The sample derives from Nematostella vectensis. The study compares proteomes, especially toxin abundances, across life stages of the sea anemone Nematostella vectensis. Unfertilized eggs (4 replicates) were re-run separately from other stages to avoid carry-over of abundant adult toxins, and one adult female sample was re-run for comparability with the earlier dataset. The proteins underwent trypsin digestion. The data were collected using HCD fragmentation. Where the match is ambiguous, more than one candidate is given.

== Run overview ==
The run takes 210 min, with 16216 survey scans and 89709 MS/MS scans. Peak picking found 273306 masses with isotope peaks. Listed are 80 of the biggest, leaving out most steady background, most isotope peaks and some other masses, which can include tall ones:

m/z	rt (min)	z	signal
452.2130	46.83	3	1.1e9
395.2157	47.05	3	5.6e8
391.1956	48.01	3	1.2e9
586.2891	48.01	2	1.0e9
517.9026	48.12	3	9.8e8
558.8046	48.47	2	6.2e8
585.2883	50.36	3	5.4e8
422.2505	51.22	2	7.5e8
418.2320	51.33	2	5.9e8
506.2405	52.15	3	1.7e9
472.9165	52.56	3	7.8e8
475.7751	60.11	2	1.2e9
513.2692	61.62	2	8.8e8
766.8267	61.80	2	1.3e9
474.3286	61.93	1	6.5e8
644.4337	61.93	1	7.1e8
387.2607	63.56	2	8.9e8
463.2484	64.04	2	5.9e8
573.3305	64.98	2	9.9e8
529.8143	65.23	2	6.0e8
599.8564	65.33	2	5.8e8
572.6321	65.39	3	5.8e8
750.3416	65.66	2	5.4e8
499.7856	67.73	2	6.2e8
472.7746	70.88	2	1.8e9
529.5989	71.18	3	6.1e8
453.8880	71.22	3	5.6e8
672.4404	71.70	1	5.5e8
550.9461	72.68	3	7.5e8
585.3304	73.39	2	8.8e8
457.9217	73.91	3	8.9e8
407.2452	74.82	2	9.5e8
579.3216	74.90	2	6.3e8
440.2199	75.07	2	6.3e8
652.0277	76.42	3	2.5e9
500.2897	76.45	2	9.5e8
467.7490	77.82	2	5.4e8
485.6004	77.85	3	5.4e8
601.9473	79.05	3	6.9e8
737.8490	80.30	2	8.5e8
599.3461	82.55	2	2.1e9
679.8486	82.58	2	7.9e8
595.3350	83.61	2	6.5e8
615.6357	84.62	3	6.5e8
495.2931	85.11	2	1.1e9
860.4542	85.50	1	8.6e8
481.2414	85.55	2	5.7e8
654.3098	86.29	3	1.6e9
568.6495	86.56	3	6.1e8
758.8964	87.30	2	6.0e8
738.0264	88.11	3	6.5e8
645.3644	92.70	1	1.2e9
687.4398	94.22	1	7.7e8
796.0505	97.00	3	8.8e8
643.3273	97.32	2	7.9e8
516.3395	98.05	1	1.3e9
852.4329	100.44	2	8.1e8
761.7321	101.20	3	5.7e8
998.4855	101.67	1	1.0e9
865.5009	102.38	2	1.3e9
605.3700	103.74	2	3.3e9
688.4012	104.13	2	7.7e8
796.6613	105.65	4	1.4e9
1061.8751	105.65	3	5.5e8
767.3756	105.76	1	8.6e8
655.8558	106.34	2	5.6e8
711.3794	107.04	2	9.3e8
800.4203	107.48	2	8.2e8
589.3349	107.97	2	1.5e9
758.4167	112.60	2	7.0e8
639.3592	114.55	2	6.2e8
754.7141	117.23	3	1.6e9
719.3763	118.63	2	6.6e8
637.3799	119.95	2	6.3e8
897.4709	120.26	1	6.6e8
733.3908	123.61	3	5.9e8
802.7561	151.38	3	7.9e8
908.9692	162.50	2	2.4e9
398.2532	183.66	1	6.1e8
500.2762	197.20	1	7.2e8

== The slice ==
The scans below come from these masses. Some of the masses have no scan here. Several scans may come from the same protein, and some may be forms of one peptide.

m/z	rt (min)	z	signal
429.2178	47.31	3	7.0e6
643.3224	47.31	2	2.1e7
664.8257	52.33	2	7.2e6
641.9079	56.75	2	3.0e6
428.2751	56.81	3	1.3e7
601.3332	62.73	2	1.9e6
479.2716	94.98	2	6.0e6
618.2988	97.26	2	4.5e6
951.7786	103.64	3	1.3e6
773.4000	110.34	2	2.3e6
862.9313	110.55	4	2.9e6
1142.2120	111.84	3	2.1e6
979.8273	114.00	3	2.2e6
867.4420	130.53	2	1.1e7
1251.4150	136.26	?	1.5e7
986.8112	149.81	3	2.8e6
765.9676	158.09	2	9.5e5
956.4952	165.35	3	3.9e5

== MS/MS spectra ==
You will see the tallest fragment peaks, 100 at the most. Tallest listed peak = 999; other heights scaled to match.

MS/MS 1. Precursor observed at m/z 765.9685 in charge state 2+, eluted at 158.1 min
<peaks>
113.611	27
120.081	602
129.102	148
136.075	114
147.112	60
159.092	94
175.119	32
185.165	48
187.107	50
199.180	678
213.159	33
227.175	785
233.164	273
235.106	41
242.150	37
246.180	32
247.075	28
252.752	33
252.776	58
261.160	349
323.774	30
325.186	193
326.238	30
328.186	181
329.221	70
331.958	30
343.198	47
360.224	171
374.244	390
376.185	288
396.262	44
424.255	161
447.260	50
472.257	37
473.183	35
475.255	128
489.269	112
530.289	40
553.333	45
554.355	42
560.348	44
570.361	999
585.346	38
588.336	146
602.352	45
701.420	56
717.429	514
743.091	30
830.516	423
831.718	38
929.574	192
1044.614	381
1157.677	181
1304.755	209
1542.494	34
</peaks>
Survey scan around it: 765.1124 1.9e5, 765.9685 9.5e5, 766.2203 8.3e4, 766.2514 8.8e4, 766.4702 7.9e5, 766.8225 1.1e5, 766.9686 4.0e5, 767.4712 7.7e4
Proposed sequence: ILFLDVLFPLNVK
Estimated confidence: confident
Source protein: Glucosyltransferase 24 catalytic domain-containing protein (NEMVEDRAFT_v1g135928, A7SWY1)
Annotated peaks: 570.361 -> y5 | 227.175 -> b2 | 199.180 -> a2 | 120.081 -> immonium F | 717.429 -> y6 | 830.516 -> y7 | 374.244 -> b3 | 1044.614 -> y9 | 261.160 -> internal LF | 376.185 -> internal FLD | 233.164 -> internal LF-CO | 1304.755 -> y11 | 325.186 -> internal PLN | 929.574 -> y8 | 328.186 -> internal LDV | 1157.677 -> y10 | 360.224 -> y3 | 424.255 -> internal PLNV | 129.102 -> y1-H2O | 475.255 -> internal FLDV | 489.269 -> internal LFLD | 147.112 -> y1 | 701.420 -> b6 | 185.165 -> internal VL-CO | 343.198 -> y3-NH3 | 602.352 -> b5 | 553.333 -> y5-NH3 | 472.257 -> internal FPLN | 213.159 -> internal VL | 246.180 -> y2

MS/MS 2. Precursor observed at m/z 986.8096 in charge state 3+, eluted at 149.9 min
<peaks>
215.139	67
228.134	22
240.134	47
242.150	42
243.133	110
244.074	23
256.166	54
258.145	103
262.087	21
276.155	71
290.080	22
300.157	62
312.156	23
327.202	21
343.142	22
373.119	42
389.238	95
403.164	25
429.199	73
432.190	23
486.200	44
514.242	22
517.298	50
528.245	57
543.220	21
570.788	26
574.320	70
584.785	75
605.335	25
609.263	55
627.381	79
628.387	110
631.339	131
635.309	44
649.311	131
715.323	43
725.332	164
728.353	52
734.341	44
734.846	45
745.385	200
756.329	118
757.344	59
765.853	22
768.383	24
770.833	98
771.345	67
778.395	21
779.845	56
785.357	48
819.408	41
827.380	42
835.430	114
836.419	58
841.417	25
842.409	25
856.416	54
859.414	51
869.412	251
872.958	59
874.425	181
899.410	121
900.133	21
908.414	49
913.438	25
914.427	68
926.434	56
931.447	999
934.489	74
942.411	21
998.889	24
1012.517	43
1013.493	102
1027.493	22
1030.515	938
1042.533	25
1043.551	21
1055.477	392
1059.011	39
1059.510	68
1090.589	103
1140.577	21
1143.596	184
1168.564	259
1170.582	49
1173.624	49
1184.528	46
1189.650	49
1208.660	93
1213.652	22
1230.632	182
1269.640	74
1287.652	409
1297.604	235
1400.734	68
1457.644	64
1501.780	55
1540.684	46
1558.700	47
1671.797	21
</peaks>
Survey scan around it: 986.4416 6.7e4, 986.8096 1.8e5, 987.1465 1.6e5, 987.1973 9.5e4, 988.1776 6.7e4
Proposed sequence: LQDHDFIGEIEC(+57.02)TLGSIVGENGGQLEK
Estimated confidence: confident
Source protein: C2 domain-containing protein (NEMVEDRAFT_v1g241105, A7RW53)
Annotated peaks: 931.447 -> y9 | 1030.515 -> y10 | 1287.652 -> y13 | 1055.477 -> b9 | 1168.564 -> b10 | 869.412 -> b7 | 1297.604 -> b11 | 745.385 -> y7 | 1143.596 -> y11 | 1230.632 -> y12 | 874.425 -> y8 | 649.311 -> b11(2+) | 631.339 -> y6 | 899.410 -> b16-H2O(2+) | 756.329 -> b6 | 243.133 -> internal EI | 258.145 -> y2-H2O | 1013.493 -> y10-NH3 | 770.833 -> b13-H2O(2+) | 389.238 -> y3 | 584.785 -> b10(2+) | 1269.640 -> y13-H2O | 429.199 -> y8-NH3(2+) | 276.155 -> y2 | 574.320 -> y5 | 914.427 -> y9-NH3 | 1400.734 -> y14 | 215.139 -> internal TL | 1457.644 -> b12 | 300.157 -> internal IGE | 528.245 -> b9(2+) | 926.434 -> b8 | 779.845 -> b13(2+) | 609.263 -> b5 | 1501.780 -> y15 | 856.416 -> y8-H2O | 728.353 -> y7-NH3 | 517.298 -> y4 | 908.414 -> b16(2+) | 1558.700 -> b13 | 1184.528 -> b22-NH3(2+) | 1540.684 -> b13-H2O | 1012.517 -> y10-H2O | 827.380 -> b14-H2O(2+) | 242.150 -> b2 | 403.164 -> internal IEC(+57.02) | 841.417 -> a7 | 913.438 -> y9-H2O | 432.190 -> internal C(+57.02)TLG | 244.074 -> internal C(+57.02)T-H2O | 290.080 -> internal EC(+57.02) | 262.087 -> internal C(+57.02)T

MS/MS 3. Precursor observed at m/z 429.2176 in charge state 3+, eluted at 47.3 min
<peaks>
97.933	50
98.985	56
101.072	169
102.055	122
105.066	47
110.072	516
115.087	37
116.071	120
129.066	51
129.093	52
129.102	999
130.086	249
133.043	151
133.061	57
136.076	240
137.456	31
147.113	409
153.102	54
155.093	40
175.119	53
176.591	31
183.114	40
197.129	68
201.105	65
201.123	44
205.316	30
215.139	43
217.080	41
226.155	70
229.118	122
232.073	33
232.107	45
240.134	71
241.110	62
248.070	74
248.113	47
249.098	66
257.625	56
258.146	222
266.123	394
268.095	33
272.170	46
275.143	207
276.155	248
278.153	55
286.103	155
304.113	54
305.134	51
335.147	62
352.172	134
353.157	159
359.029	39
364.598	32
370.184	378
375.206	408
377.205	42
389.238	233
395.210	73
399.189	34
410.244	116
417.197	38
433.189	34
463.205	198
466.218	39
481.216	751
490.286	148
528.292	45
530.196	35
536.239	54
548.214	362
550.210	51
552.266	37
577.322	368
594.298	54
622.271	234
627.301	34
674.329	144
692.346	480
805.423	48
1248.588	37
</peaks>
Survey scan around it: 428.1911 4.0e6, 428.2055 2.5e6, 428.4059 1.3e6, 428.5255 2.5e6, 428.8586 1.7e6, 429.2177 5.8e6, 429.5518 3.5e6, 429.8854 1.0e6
Proposed sequence: HQSQIDSTLEK
Estimated confidence: confident
Source protein: Receptor expression-enhancing protein (NEMVEDRAFT_v1g231023, A7SW66)
Annotated peaks: 129.102 -> y1-H2O | 481.216 -> b4 | 110.072 -> immonium H | 692.346 -> y6 | 147.113 -> y1 | 266.123 -> b2 | 577.322 -> y5 | 130.086 -> y1-NH3 | 276.155 -> y2 | 389.238 -> y3 | 258.146 -> y2-H2O | 463.205 -> b4-H2O | 101.072 -> immonium Q | 353.157 -> b3 | 286.103 -> internal DST-H2O | 490.286 -> y4 | 674.329 -> y6-H2O | 229.118 -> internal ID | 102.055 -> immonium E | 197.129 -> internal TL-H2O | 249.098 -> b2-NH3 | 335.147 -> b3-H2O | 241.110 -> b4(2+) | 304.113 -> internal DST | 594.298 -> b5 | 805.423 -> y7 | 248.113 -> b2-H2O | 232.107 -> b4-H2O(2+) | 201.123 -> internal ID-CO | 215.139 -> internal TL | 417.197 -> internal IDST

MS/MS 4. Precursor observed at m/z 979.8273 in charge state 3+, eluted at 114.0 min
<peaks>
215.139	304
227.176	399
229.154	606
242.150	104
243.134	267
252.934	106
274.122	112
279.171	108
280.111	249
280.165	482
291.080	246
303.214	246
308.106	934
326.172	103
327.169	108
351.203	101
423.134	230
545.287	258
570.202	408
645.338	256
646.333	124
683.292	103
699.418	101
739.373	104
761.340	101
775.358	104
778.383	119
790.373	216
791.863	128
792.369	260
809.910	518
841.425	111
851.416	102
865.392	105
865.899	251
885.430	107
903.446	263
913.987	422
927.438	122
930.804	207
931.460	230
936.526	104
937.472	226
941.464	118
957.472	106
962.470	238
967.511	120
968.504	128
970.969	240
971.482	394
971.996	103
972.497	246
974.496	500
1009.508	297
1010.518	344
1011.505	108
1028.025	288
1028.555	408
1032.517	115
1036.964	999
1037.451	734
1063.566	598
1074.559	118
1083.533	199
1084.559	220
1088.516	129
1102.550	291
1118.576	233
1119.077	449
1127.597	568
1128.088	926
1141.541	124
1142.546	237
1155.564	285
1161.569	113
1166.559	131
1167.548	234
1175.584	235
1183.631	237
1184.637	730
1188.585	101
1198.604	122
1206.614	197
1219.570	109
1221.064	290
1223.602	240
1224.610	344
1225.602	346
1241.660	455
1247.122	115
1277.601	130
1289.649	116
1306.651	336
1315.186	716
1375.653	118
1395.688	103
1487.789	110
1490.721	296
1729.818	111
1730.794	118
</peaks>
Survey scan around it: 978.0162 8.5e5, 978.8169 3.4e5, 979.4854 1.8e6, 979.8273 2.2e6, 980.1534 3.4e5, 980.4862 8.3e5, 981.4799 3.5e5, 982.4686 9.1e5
Proposed sequence: FC(+57.02)FDIQALDRPGSITLQALNEEDRK isolated at M+1
Estimated confidence: confident
Source protein: Rho GTPase-activating protein 26 (NEMVEDRAFT_v1g201260, A7RS04)
Annotated peaks: 308.106 -> b2 | 1315.186 -> y23(2+) | 1063.566 -> y19(2+) | 1127.597 -> y20(2+) | 974.496 -> y8 | 1241.660 -> y22(2+) | 1119.077 -> y20-NH3(2+) | 913.987 -> y16(2+) | 570.202 -> b4 | 1306.651 -> y23-NH3(2+) | 1102.550 -> y9 | 1028.025 -> y18(2+) | 903.446 -> y7 | 280.111 -> a2 | 303.214 -> y2 | 1118.576 -> y20-H2O(2+) | 423.134 -> internal C(+57.02)FD | 1084.559 -> y9-H2O | 790.373 -> y6 | 1198.604 -> y10-NH3 | 885.430 -> y7-H2O | 957.472 -> y8-NH3 | 683.292 -> b5 | 1395.688 -> b24(2+)

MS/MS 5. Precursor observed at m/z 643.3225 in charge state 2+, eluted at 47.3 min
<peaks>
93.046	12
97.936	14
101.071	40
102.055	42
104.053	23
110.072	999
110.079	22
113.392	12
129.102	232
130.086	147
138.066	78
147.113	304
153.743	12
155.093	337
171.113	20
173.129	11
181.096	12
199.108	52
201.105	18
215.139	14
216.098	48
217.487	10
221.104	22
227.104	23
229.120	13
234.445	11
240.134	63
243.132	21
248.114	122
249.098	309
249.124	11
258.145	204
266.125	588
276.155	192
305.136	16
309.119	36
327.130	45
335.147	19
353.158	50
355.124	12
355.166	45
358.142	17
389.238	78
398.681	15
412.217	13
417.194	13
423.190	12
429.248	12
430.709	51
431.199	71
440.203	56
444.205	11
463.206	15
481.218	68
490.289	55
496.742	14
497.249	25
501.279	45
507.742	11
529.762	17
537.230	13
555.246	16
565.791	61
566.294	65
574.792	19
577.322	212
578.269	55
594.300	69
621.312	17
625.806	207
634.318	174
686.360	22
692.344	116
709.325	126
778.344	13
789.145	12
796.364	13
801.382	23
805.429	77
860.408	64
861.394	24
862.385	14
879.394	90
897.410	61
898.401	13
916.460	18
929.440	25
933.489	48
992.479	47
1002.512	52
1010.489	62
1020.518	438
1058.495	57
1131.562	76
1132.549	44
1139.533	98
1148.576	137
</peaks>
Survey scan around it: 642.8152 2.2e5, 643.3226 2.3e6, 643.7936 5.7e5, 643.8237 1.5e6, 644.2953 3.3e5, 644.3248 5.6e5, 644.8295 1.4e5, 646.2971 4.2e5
The same neutral mass as scan 3, at another charge and at about the same time. Recurring here: that scan's b5, y1, y2, y3, y4, y5, y6 and y7.
Proposed sequence: HQSQIDSTLEK
Estimated confidence: confident
Source protein: Receptor expression-enhancing protein (NEMVEDRAFT_v1g231023, A7SW66)
Annotated peaks: 110.072 -> immonium H | 266.125 -> b2 | 1020.518 -> y9 | 249.098 -> b2-NH3 | 147.113 -> y1 | 129.102 -> y1-H2O | 577.322 -> y5 | 258.145 -> y2-H2O | 276.155 -> y2 | 634.318 -> prec-H2O(2+) | 130.086 -> y1-NH3 | 1148.576 -> y10 | 709.325 -> b6 | 248.114 -> b2-H2O | 692.344 -> y6 | 1139.533 -> b10 | 879.394 -> b8-H2O | 389.238 -> y3 | 805.429 -> y7 | 1131.562 -> y10-NH3 | 594.300 -> b5 | 481.218 -> b4 | 566.294 -> y10-H2O(2+) isotope | 1010.489 -> b9 | 565.791 -> y10-H2O(2+) | 897.410 -> b8 | 440.203 -> b8-H2O(2+) | 490.289 -> y4 | 1002.512 -> y9-H2O | 353.158 -> b3 | 933.489 -> y8 | 216.098 -> internal QS | 992.479 -> b9-H2O | 355.166 -> b6(2+) | 102.055 -> immonium E | 101.071 -> immonium Q | 243.132 -> internal LE | 335.147 -> b3-H2O | 574.792 -> y10(2+) | 916.460 -> y8-NH3 | 463.206 -> b4-H2O | 398.681 -> b7(2+) | 496.742 -> b9-H2O(2+) | 215.139 -> internal TL | 796.364 -> b7 | 229.120 -> internal ID | 778.344 -> b7-H2O

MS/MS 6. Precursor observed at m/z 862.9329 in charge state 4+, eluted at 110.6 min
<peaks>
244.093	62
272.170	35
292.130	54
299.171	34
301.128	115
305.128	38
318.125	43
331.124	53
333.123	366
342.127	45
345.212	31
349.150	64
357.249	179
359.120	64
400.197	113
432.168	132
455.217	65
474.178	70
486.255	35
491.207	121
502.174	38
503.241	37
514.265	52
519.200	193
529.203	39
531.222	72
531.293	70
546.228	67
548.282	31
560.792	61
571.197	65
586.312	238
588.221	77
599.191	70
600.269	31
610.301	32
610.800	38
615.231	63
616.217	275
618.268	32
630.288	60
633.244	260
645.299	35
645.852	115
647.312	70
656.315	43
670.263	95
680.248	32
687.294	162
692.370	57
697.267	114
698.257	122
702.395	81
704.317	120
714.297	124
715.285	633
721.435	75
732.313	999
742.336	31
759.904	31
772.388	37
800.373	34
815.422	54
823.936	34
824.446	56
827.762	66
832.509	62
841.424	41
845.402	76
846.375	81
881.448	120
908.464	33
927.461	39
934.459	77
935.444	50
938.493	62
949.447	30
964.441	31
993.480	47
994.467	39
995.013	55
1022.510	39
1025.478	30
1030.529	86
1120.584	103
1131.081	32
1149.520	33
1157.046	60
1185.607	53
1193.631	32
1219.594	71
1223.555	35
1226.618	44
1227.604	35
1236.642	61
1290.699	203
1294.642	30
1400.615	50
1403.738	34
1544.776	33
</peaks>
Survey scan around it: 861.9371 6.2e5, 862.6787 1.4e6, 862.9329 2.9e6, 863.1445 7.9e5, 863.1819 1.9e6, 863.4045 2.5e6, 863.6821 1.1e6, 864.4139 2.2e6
Proposed sequence: GQYQGLSQDPNSLANLDQDLPNNMIHQVPIK isolated at M+1
Estimated confidence: leaning
Other contenders: GQYQGLSQDPN(+0.98)SLANLDQDLPNNMIHQVPIK [doubtful]
A deamidated peptide is hard to tell from a heavier isotope of the unmodified one.
Source protein: Glucosyltransferase 24 catalytic domain-containing protein (NEMVEDRAFT_v1g135928, A7SWY1)
Annotated peaks for the first candidate: 1290.699 -> y11 | 357.249 -> y3 | 881.448 -> y15(2+) | 645.852 -> y11(2+) | 1030.529 -> y18(2+) | 702.395 -> y12(2+) | 934.459 -> y25(3+) | 721.435 -> y6 | 647.312 -> b6 | 349.150 -> b3 | 630.288 -> b6-NH3 | 995.013 -> y17(2+) | 815.422 -> y14-NH3(2+) | 823.936 -> y14(2+) | 1193.631 -> y10 | 759.904 -> y13(2+)

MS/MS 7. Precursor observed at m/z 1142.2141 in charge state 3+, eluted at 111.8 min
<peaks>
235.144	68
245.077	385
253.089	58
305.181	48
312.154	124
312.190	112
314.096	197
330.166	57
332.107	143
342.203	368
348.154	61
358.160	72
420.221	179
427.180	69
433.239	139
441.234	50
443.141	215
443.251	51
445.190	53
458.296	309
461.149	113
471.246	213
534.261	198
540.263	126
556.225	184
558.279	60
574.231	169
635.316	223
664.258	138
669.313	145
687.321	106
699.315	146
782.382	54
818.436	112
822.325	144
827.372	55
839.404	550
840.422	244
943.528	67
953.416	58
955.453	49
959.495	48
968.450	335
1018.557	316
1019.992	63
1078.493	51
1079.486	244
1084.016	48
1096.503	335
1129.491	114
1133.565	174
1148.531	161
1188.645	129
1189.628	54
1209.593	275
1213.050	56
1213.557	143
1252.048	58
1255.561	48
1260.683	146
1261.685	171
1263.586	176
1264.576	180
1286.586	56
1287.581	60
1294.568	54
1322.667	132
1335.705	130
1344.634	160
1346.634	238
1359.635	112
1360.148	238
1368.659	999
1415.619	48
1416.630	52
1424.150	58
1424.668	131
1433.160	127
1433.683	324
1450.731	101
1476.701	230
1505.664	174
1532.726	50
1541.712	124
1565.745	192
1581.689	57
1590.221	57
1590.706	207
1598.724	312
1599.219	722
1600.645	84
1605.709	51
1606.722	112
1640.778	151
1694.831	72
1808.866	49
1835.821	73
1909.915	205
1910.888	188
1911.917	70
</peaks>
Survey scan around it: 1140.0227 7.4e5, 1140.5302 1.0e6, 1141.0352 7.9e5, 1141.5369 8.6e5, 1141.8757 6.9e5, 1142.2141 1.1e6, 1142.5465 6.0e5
Proposed sequence: LIDESEPLTEEEQSEKDQLLQEGFTNWSK isolated at M+2
Estimated confidence: confident
Source protein: Uncharacterized protein (NEMVEDRAFT_v1g226879, A7S667)
Annotated peaks: 1368.659 -> y23(2+) | 1599.219 -> y27(2+) isotope | 839.404 -> y7 | 245.077 -> internal DE | 342.203 -> b3 | 968.450 -> y8 | 1096.503 -> y9 | 1433.683 -> y12-NH3 | 1598.724 -> y27(2+) | 1209.593 -> y10 | 1079.486 -> y9-NH3 | 1360.148 -> y23-NH3(2+) | 1476.701 -> y25(2+) | 635.316 -> y5 | 471.246 -> b4 | 1909.915 -> y16 | 534.261 -> y4 | 314.096 -> internal DES-H2O | 1565.745 -> y13 | 420.221 -> y3 | 1263.586 -> y21(2+) | 1148.531 -> y19(2+) | 699.315 -> internal PLTEEE | 669.313 -> b6-H2O | 332.107 -> internal DES | 1213.557 -> y20(2+) isotope | 1322.667 -> y11 | 1424.668 -> y24-NH3(2+) | 1433.160 -> y24(2+) | 540.263 -> b5-H2O | 461.149 -> internal DESE | 1359.635 -> y23-H2O(2+) | 312.190 -> internal PLT | 687.321 -> b6 | 1450.731 -> y12 | 358.160 -> internal IDE | 558.279 -> b5 | 1424.150 -> y24-H2O(2+) | 1590.221 -> y27-NH3(2+) | 1213.050 -> y20(2+) | 782.382 -> y6 | 445.190 -> internal IDES | 1078.493 -> y9-H2O | 443.251 -> a4 | 1532.726 -> y26-NH3(2+) | 441.234 -> internal EPLT | 955.453 -> y16(2+) | 1084.016 -> y18(2+)

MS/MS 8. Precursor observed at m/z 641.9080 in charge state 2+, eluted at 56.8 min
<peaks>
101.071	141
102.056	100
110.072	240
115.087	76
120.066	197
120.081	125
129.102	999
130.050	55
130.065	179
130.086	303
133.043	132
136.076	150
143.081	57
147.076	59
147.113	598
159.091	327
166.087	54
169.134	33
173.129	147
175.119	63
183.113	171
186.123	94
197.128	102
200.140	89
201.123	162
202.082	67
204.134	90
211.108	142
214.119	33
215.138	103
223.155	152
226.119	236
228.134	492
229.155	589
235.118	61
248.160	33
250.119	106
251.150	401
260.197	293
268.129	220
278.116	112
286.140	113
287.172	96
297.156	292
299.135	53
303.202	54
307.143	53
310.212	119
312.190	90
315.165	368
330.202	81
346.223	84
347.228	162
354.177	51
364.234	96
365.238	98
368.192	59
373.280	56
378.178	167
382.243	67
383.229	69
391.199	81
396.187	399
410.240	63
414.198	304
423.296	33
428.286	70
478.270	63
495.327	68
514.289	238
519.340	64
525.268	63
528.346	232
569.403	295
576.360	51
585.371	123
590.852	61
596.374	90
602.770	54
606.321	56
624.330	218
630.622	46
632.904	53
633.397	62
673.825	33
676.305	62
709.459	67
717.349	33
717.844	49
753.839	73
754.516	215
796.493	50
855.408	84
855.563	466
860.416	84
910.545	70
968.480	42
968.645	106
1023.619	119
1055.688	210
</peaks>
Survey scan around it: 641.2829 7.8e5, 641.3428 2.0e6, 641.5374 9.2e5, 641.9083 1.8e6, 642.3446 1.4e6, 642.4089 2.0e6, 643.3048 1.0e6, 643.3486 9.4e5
Proposed sequence: LNSLTGKPVIIK
Estimated confidence: confident
Source protein: Sm protein F (NEMVEDRAFT_v1g163667, A7RX20)
Annotated peaks: 129.102 -> y1-H2O | 147.113 -> y1 | 228.134 -> b2 | 855.563 -> y8 | 315.165 -> b3 | 130.086 -> y1-NH3 | 569.403 -> y5 | 260.197 -> y2 | 297.156 -> b3-H2O | 528.346 -> y10(2+) | 754.516 -> y7 | 1055.688 -> y10 | 211.108 -> b2-NH3 | 585.371 -> y11(2+) | 310.212 -> internal PVI | 1023.619 -> b10 | 968.645 -> y9 | 287.172 -> a3 | 200.140 -> a2 | 428.286 -> y8(2+) | 910.545 -> b9 | 382.243 -> internal GKPV | 519.340 -> y10-H2O(2+) | 410.240 -> b4-H2O | 633.397 -> prec-NH3(2+) | 373.280 -> y3 | 632.904 -> prec-H2O(2+) | 576.360 -> y11-H2O(2+) | 423.296 -> internal PVII

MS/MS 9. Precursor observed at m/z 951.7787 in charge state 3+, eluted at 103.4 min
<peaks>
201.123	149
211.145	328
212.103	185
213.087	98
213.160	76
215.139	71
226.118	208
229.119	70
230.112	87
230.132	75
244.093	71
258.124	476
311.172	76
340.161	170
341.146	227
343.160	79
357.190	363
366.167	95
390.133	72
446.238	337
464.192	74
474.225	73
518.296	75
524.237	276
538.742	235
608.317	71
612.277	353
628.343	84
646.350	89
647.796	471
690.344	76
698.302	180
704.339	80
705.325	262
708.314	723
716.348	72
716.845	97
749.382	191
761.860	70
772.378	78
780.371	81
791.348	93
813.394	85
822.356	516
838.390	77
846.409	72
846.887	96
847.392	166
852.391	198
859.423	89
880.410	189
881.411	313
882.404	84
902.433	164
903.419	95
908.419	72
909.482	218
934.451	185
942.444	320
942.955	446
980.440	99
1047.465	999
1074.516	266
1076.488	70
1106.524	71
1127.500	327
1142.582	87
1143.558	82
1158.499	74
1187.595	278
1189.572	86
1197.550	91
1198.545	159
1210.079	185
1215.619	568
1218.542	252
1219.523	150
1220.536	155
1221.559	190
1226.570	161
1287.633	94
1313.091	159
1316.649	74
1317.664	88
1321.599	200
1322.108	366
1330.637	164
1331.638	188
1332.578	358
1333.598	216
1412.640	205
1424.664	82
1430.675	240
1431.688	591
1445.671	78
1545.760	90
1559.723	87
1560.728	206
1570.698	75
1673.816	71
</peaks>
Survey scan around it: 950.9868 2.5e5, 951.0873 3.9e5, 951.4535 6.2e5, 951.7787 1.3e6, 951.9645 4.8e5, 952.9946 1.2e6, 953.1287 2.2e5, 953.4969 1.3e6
Proposed sequence: LPPNWEVSHEFALNGNPQNPFC(+57.02)ER isolated at M+1
Estimated confidence: fairly confident
Source protein: C2 domain-containing protein (NEMVEDRAFT_v1g241105, A7RW53)
Annotated peaks: 1047.465 -> y8 | 708.314 -> y5 | 822.356 -> y6 | 942.955 -> b17-H2O(2+) | 1322.108 -> y22(2+) isotope | 1332.578 -> y11 | 446.238 -> internal FALN | 211.145 -> b2 | 524.237 -> y8(2+) | 1218.542 -> y10 | 1321.599 -> y22(2+) | 340.161 -> internal NPQ | 1313.091 -> y22-NH3(2+) | 1189.572 -> b10 | 704.339 -> b12(2+) | 1445.671 -> y12 | 464.192 -> y3 | 846.409 -> b15(2+) | 1673.816 -> b15-H2O | 608.317 -> b5

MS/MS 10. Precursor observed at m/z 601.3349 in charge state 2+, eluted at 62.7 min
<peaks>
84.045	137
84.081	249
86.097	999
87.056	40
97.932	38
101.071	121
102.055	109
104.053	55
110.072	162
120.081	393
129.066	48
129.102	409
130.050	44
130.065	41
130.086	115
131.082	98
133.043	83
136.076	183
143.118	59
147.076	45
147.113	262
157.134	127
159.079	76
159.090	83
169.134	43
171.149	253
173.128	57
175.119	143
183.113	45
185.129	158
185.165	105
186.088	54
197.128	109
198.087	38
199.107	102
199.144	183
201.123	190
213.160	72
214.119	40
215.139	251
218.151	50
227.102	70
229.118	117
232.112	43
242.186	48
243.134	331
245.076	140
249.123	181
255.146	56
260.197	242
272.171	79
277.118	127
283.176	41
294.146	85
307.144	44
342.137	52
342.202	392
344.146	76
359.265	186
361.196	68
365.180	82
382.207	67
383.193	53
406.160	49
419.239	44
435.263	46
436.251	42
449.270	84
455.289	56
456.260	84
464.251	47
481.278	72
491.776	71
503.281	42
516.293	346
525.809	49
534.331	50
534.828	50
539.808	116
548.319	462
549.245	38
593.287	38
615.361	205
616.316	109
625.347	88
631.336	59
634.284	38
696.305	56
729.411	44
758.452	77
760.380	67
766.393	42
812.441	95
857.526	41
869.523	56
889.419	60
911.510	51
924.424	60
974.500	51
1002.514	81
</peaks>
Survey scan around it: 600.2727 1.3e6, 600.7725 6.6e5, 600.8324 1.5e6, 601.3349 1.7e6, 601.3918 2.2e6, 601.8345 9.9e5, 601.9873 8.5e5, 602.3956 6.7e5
Proposed sequence: no confident match

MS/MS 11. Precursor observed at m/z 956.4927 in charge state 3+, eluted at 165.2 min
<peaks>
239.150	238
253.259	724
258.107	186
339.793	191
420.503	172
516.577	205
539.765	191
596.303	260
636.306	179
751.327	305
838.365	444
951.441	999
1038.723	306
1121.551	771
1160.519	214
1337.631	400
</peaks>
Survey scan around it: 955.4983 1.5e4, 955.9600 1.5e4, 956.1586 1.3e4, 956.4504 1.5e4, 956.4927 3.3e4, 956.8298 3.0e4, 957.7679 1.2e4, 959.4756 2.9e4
Proposed sequence: QKPGEEYFVLLILTDGIISDMEQTK
Estimated confidence: fairly confident
Source protein: C2 domain-containing protein (NEMVEDRAFT_v1g241105, A7RW53)
Annotated peaks: 951.441 -> y8 | 1121.551 -> y10 | 838.365 -> y7 | 1337.631 -> y12 | 751.327 -> y6 | 596.303 -> b10(2+) | 239.150 -> b2-H2O | 539.765 -> b9(2+) | 258.107 -> internal EQ | 636.306 -> y5

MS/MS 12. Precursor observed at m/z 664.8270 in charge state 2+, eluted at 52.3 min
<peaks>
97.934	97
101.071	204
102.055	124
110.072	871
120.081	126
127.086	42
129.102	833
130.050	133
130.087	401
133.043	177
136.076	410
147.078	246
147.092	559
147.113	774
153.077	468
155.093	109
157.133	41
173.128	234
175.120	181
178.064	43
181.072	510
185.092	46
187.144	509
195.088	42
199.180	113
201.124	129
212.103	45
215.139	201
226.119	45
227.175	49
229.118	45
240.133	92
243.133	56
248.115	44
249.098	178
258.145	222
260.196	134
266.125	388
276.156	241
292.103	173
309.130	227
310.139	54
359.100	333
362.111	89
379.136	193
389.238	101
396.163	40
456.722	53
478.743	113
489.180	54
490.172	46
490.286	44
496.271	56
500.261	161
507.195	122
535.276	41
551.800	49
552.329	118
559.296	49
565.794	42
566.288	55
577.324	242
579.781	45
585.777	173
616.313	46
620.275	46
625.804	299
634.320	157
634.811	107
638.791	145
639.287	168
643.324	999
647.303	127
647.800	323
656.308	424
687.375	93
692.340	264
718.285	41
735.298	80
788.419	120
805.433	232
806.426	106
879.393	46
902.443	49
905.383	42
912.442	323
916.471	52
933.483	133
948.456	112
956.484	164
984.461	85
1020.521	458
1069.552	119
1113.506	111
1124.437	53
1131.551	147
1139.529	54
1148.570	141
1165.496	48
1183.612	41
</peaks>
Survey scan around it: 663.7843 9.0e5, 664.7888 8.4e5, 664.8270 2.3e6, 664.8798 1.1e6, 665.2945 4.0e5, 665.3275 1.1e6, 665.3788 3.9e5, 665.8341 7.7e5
Compared with scan 3, this peptide measures about 43.01 Da heavier. Shared peaks include that scan's y1, y2, y3, y4, y5, y6 and y7. Moved by the same mass: that scan's b2 to 309.130, b3 to 396.163.
Proposed sequence: (+43.01)-HQSQIDSTLEK
Estimated confidence: fairly confident
Source protein: Receptor expression-enhancing protein (NEMVEDRAFT_v1g231023, A7SW66)
Annotated peaks: 110.072 -> immonium H | 129.102 -> y1-H2O | 147.113 -> y1 | 181.072 -> b1 | 153.077 -> a1 | 1020.521 -> y9 | 656.308 -> prec-NH3(2+) | 130.087 -> y1-NH3 | 692.340 -> y6 | 577.324 -> y5 | 276.156 -> y2 | 805.433 -> y7 | 309.130 -> b2 | 258.145 -> y2-H2O | 101.071 -> immonium Q | 379.136 -> b3-NH3 | 292.103 -> b2-NH3 | 1131.551 -> y10-NH3 | 1148.570 -> y10 | 933.483 -> y8 | 102.055 -> immonium E | 507.195 -> b4-NH3 | 788.419 -> y7-NH3 | 389.238 -> y3 | 735.298 -> b6-NH3 | 566.288 -> y10-NH3(2+) | 916.471 -> y8-NH3 | 1165.496 -> b10-NH3 | 620.275 -> b5-NH3 | 490.286 -> y4 | 565.794 -> y10-H2O(2+) | 396.163 -> b3

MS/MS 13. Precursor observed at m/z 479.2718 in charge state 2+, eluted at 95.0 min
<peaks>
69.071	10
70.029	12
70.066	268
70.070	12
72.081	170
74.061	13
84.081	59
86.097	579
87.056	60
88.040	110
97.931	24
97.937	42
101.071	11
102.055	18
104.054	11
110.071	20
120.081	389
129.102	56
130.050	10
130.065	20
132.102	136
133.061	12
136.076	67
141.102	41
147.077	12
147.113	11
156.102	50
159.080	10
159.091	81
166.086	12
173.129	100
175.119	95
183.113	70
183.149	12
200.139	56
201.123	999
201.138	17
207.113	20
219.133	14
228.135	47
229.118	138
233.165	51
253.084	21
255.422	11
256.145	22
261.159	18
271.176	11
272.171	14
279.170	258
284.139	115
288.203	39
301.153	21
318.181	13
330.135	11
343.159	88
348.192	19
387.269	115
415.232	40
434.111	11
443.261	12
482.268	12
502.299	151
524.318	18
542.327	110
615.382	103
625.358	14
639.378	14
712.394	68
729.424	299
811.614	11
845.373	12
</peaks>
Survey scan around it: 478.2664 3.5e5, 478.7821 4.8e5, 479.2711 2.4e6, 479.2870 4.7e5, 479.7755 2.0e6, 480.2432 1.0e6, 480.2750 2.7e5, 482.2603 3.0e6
Proposed sequence: VENIVVER
Estimated confidence: fairly confident
Source protein: Rho GTPase-activating protein 26 (NEMVEDRAFT_v1g201260, A7RS04)
Annotated peaks: 201.123 -> a2 | 86.097 -> immonium L/I | 729.424 -> y6 | 72.081 -> immonium V | 502.299 -> y4 | 229.118 -> b2 | 615.382 -> y5 | 175.119 -> y1 | 343.159 -> b3 | 712.394 -> y6-NH3 | 87.056 -> immonium N | 200.139 -> internal NI-CO | 228.135 -> internal NI | 102.055 -> immonium E

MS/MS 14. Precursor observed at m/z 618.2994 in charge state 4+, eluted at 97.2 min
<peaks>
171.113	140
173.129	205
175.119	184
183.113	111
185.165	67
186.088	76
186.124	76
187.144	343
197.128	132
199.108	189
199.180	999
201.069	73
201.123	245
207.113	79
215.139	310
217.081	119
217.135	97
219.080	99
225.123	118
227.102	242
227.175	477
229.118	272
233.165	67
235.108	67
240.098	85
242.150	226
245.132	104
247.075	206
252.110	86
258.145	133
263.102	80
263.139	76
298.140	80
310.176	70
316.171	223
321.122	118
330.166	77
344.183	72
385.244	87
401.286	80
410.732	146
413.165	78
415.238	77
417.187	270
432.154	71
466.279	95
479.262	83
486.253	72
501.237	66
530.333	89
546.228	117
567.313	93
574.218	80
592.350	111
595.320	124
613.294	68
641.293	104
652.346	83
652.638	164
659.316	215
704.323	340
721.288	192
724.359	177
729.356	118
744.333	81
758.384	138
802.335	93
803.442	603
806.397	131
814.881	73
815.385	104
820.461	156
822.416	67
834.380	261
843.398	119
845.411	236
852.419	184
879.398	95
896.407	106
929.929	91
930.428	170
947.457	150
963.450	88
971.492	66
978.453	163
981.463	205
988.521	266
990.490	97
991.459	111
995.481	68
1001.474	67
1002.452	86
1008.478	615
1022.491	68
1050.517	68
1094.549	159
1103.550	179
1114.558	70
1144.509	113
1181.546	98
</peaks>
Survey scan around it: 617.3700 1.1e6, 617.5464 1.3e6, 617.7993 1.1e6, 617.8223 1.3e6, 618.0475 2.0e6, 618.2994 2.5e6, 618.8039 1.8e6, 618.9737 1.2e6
Proposed sequence: LTLDAPTESIFHFEGEDYKEK isolated at M+1
Estimated confidence: fairly confident
Source protein: Uncharacterized protein (NEMVEDRAFT_v1g226879, A7S667)
Annotated peaks: 187.144 -> a2 | 215.139 -> b2 | 930.428 -> y15(2+) isotope | 652.638 -> y16(3+) | 978.453 -> y16(2+) | 258.145 -> y2-H2O | 197.128 -> b2-H2O | 1144.509 -> y9 | 641.293 -> y10(2+) | 815.385 -> y13(2+) isotope | 879.398 -> y14(2+) | 567.313 -> y4 | 929.929 -> y15(2+) | 814.881 -> y13(2+)

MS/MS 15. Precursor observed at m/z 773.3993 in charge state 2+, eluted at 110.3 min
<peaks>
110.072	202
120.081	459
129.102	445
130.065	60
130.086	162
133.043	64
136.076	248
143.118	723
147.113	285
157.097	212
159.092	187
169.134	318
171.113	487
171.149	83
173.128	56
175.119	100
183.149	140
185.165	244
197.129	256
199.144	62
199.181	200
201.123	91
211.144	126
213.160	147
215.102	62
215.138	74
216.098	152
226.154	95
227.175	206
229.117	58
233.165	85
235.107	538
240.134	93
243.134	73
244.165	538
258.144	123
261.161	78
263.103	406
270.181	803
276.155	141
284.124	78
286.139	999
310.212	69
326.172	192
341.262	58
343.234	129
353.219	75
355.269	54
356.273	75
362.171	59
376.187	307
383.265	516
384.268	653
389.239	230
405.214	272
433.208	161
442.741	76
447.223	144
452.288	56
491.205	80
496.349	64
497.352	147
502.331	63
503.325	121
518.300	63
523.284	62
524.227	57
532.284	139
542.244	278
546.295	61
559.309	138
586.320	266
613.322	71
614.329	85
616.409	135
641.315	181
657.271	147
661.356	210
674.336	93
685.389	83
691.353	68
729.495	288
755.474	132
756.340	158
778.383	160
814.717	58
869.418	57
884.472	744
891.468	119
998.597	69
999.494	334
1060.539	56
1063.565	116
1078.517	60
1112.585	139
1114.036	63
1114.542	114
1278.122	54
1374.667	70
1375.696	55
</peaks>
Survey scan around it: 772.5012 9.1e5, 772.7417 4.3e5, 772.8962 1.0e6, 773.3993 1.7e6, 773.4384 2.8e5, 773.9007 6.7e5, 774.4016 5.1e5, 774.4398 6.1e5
Proposed sequence: AVDFLDPIDTDVPK isolated at M+1
Estimated confidence: confident
Source protein: Radial spoke head protein 9 homolog (NEMVEDRAFT_v1g149996, A7T8C0)
Annotated peaks: 286.139 -> b3 | 884.472 -> y8 | 143.118 -> a2 | 244.165 -> y2 | 171.113 -> b2 | 120.081 -> immonium F | 129.102 -> y1-H2O | 999.494 -> y9 | 376.187 -> internal DFL | 147.113 -> y1 | 542.244 -> internal PIDTD | 405.214 -> a4 | 326.172 -> internal LDP | 641.315 -> internal PIDTDV | 130.086 -> y1-NH3 | 433.208 -> b4 | 1112.585 -> y10 | 559.309 -> y5 | 343.234 -> y3 | 258.144 -> a3 | 226.154 -> y2-H2O | 674.336 -> y6 | 442.741 -> y8(2+) | 1374.667 -> y12 | 518.300 -> a5 | 546.295 -> b5 | 362.171 -> internal VDF

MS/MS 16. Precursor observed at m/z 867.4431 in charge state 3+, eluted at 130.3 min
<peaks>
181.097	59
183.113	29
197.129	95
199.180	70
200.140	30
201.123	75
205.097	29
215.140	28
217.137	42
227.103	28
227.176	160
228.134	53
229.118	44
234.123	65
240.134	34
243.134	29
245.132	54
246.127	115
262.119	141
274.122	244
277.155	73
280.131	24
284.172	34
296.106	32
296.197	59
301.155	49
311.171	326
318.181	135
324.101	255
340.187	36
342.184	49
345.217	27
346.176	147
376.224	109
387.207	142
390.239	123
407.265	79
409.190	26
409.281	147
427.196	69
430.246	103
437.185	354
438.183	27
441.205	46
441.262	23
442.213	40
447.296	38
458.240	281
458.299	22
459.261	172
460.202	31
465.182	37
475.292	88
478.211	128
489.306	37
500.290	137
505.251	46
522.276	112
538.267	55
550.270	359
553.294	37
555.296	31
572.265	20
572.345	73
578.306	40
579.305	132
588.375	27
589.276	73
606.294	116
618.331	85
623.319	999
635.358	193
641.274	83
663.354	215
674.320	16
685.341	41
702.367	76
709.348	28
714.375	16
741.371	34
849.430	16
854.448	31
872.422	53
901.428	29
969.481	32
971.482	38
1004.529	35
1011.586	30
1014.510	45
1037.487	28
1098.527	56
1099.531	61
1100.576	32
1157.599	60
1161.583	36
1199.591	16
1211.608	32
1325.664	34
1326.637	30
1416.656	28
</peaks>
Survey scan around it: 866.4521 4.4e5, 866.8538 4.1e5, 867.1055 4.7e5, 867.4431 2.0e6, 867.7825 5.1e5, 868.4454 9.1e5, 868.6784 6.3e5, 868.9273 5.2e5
Proposed sequence: FNFLLEKTEIFAHFM(+15.99)NPSGGRK isolated at M+1
Estimated confidence: tentative
Source protein: Uncharacterized protein (NEMVEDRAFT_v1g226879, A7S667), if the peptide is right
Annotated peaks: 635.358 -> b5 | 262.119 -> b2 | 522.276 -> b4 | 234.123 -> a2 | 505.251 -> y9(2+) | 409.190 -> b3 | 1199.591 -> y11-H2O | 674.320 -> y12-NH3(2+)

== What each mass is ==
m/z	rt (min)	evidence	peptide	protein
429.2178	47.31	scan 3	HQSQIDSTLEK	Receptor expression-enhancing protein (A7SW66)
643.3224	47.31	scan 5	HQSQIDSTLEK	Receptor expression-enhancing protein (A7SW66)
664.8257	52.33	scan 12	(+43.01)-HQSQIDSTLEK	Receptor expression-enhancing protein (A7SW66)
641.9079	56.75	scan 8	LNSLTGKPVIIK	Sm protein F (A7RX20)
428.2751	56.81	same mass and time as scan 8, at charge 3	LNSLTGKPVIIK	Sm protein F (A7RX20)
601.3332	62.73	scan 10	not assigned	-
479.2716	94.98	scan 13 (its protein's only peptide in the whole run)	VENIVVER	Rho GTPase-activating protein 26 (A7RS04) (rests on one peptide)
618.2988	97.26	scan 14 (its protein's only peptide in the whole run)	LTLDAPTESIFHFEGEDYKEK isolated at M+1	Uncharacterized protein (A7S667) (rests on one peptide)
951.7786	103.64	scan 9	LPPNWEVSHEFALNGNPQNPFC(+57.02)ER isolated at M+1	C2 domain-containing protein (A7RW53)
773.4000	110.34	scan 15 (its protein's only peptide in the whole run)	AVDFLDPIDTDVPK isolated at M+1	Radial spoke head protein 9 homolog (A7T8C0) (rests on one peptide)
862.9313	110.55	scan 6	GQYQGLSQDPNSLANLDQDLPNNMIHQVPIK isolated at M+1 (uncertain)	Glucosyltransferase 24 catalytic domain-containing protein (A7SWY1)
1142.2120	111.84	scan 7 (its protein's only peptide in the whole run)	LIDESEPLTEEEQSEKDQLLQEGFTNWSK isolated at M+2	Uncharacterized protein (A7S667) (rests on one peptide)
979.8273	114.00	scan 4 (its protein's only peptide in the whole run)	FC(+57.02)FDIQALDRPGSITLQALNEEDRK isolated at M+1	Rho GTPase-activating protein 26 (A7RS04) (rests on one peptide)
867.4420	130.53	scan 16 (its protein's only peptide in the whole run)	FNFLLEKTEIFAHFM(+15.99)NPSGGRK isolated at M+1 (only a guess)	Uncharacterized protein (A7S667), if the peptide is right (rests on one peptide)
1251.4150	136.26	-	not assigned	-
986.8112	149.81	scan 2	LQDHDFIGEIEC(+57.02)TLGSIVGENGGQLEK	C2 domain-containing protein (A7RW53)
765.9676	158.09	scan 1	ILFLDVLFPLNVK	Glucosyltransferase 24 catalytic domain-containing protein (A7SWY1)
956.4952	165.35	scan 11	QKPGEEYFVLLILTDGIISDMEQTK	C2 domain-containing protein (A7RW53)

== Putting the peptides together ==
- Scans 1 and 6: 2 peptides of Glucosyltransferase 24 catalytic domain-containing protein (NEMVEDRAFT_v1g135928, A7SWY1). These scans cover residues 100-112 and 196-226 of its 283 residues.
- Scans 2, 9 and 11: 3 peptides of C2 domain-containing protein (NEMVEDRAFT_v1g241105, A7RW53). These scans cover residues 95-121, 342-365 and 405-429 of its 530 residues.
- Scans 4 and 13: 2 peptides of Rho GTPase-activating protein 26 (NEMVEDRAFT_v1g201260, A7RS04). These scans cover residues 337-361 and 836-843 of its 859 residues.
- Scans 7 and 14: 2 peptides of Uncharacterized protein (NEMVEDRAFT_v1g226879, A7S667). These scans cover residues 666-686 and 785-813 of its 1022 residues. Scan 16 may belong here too.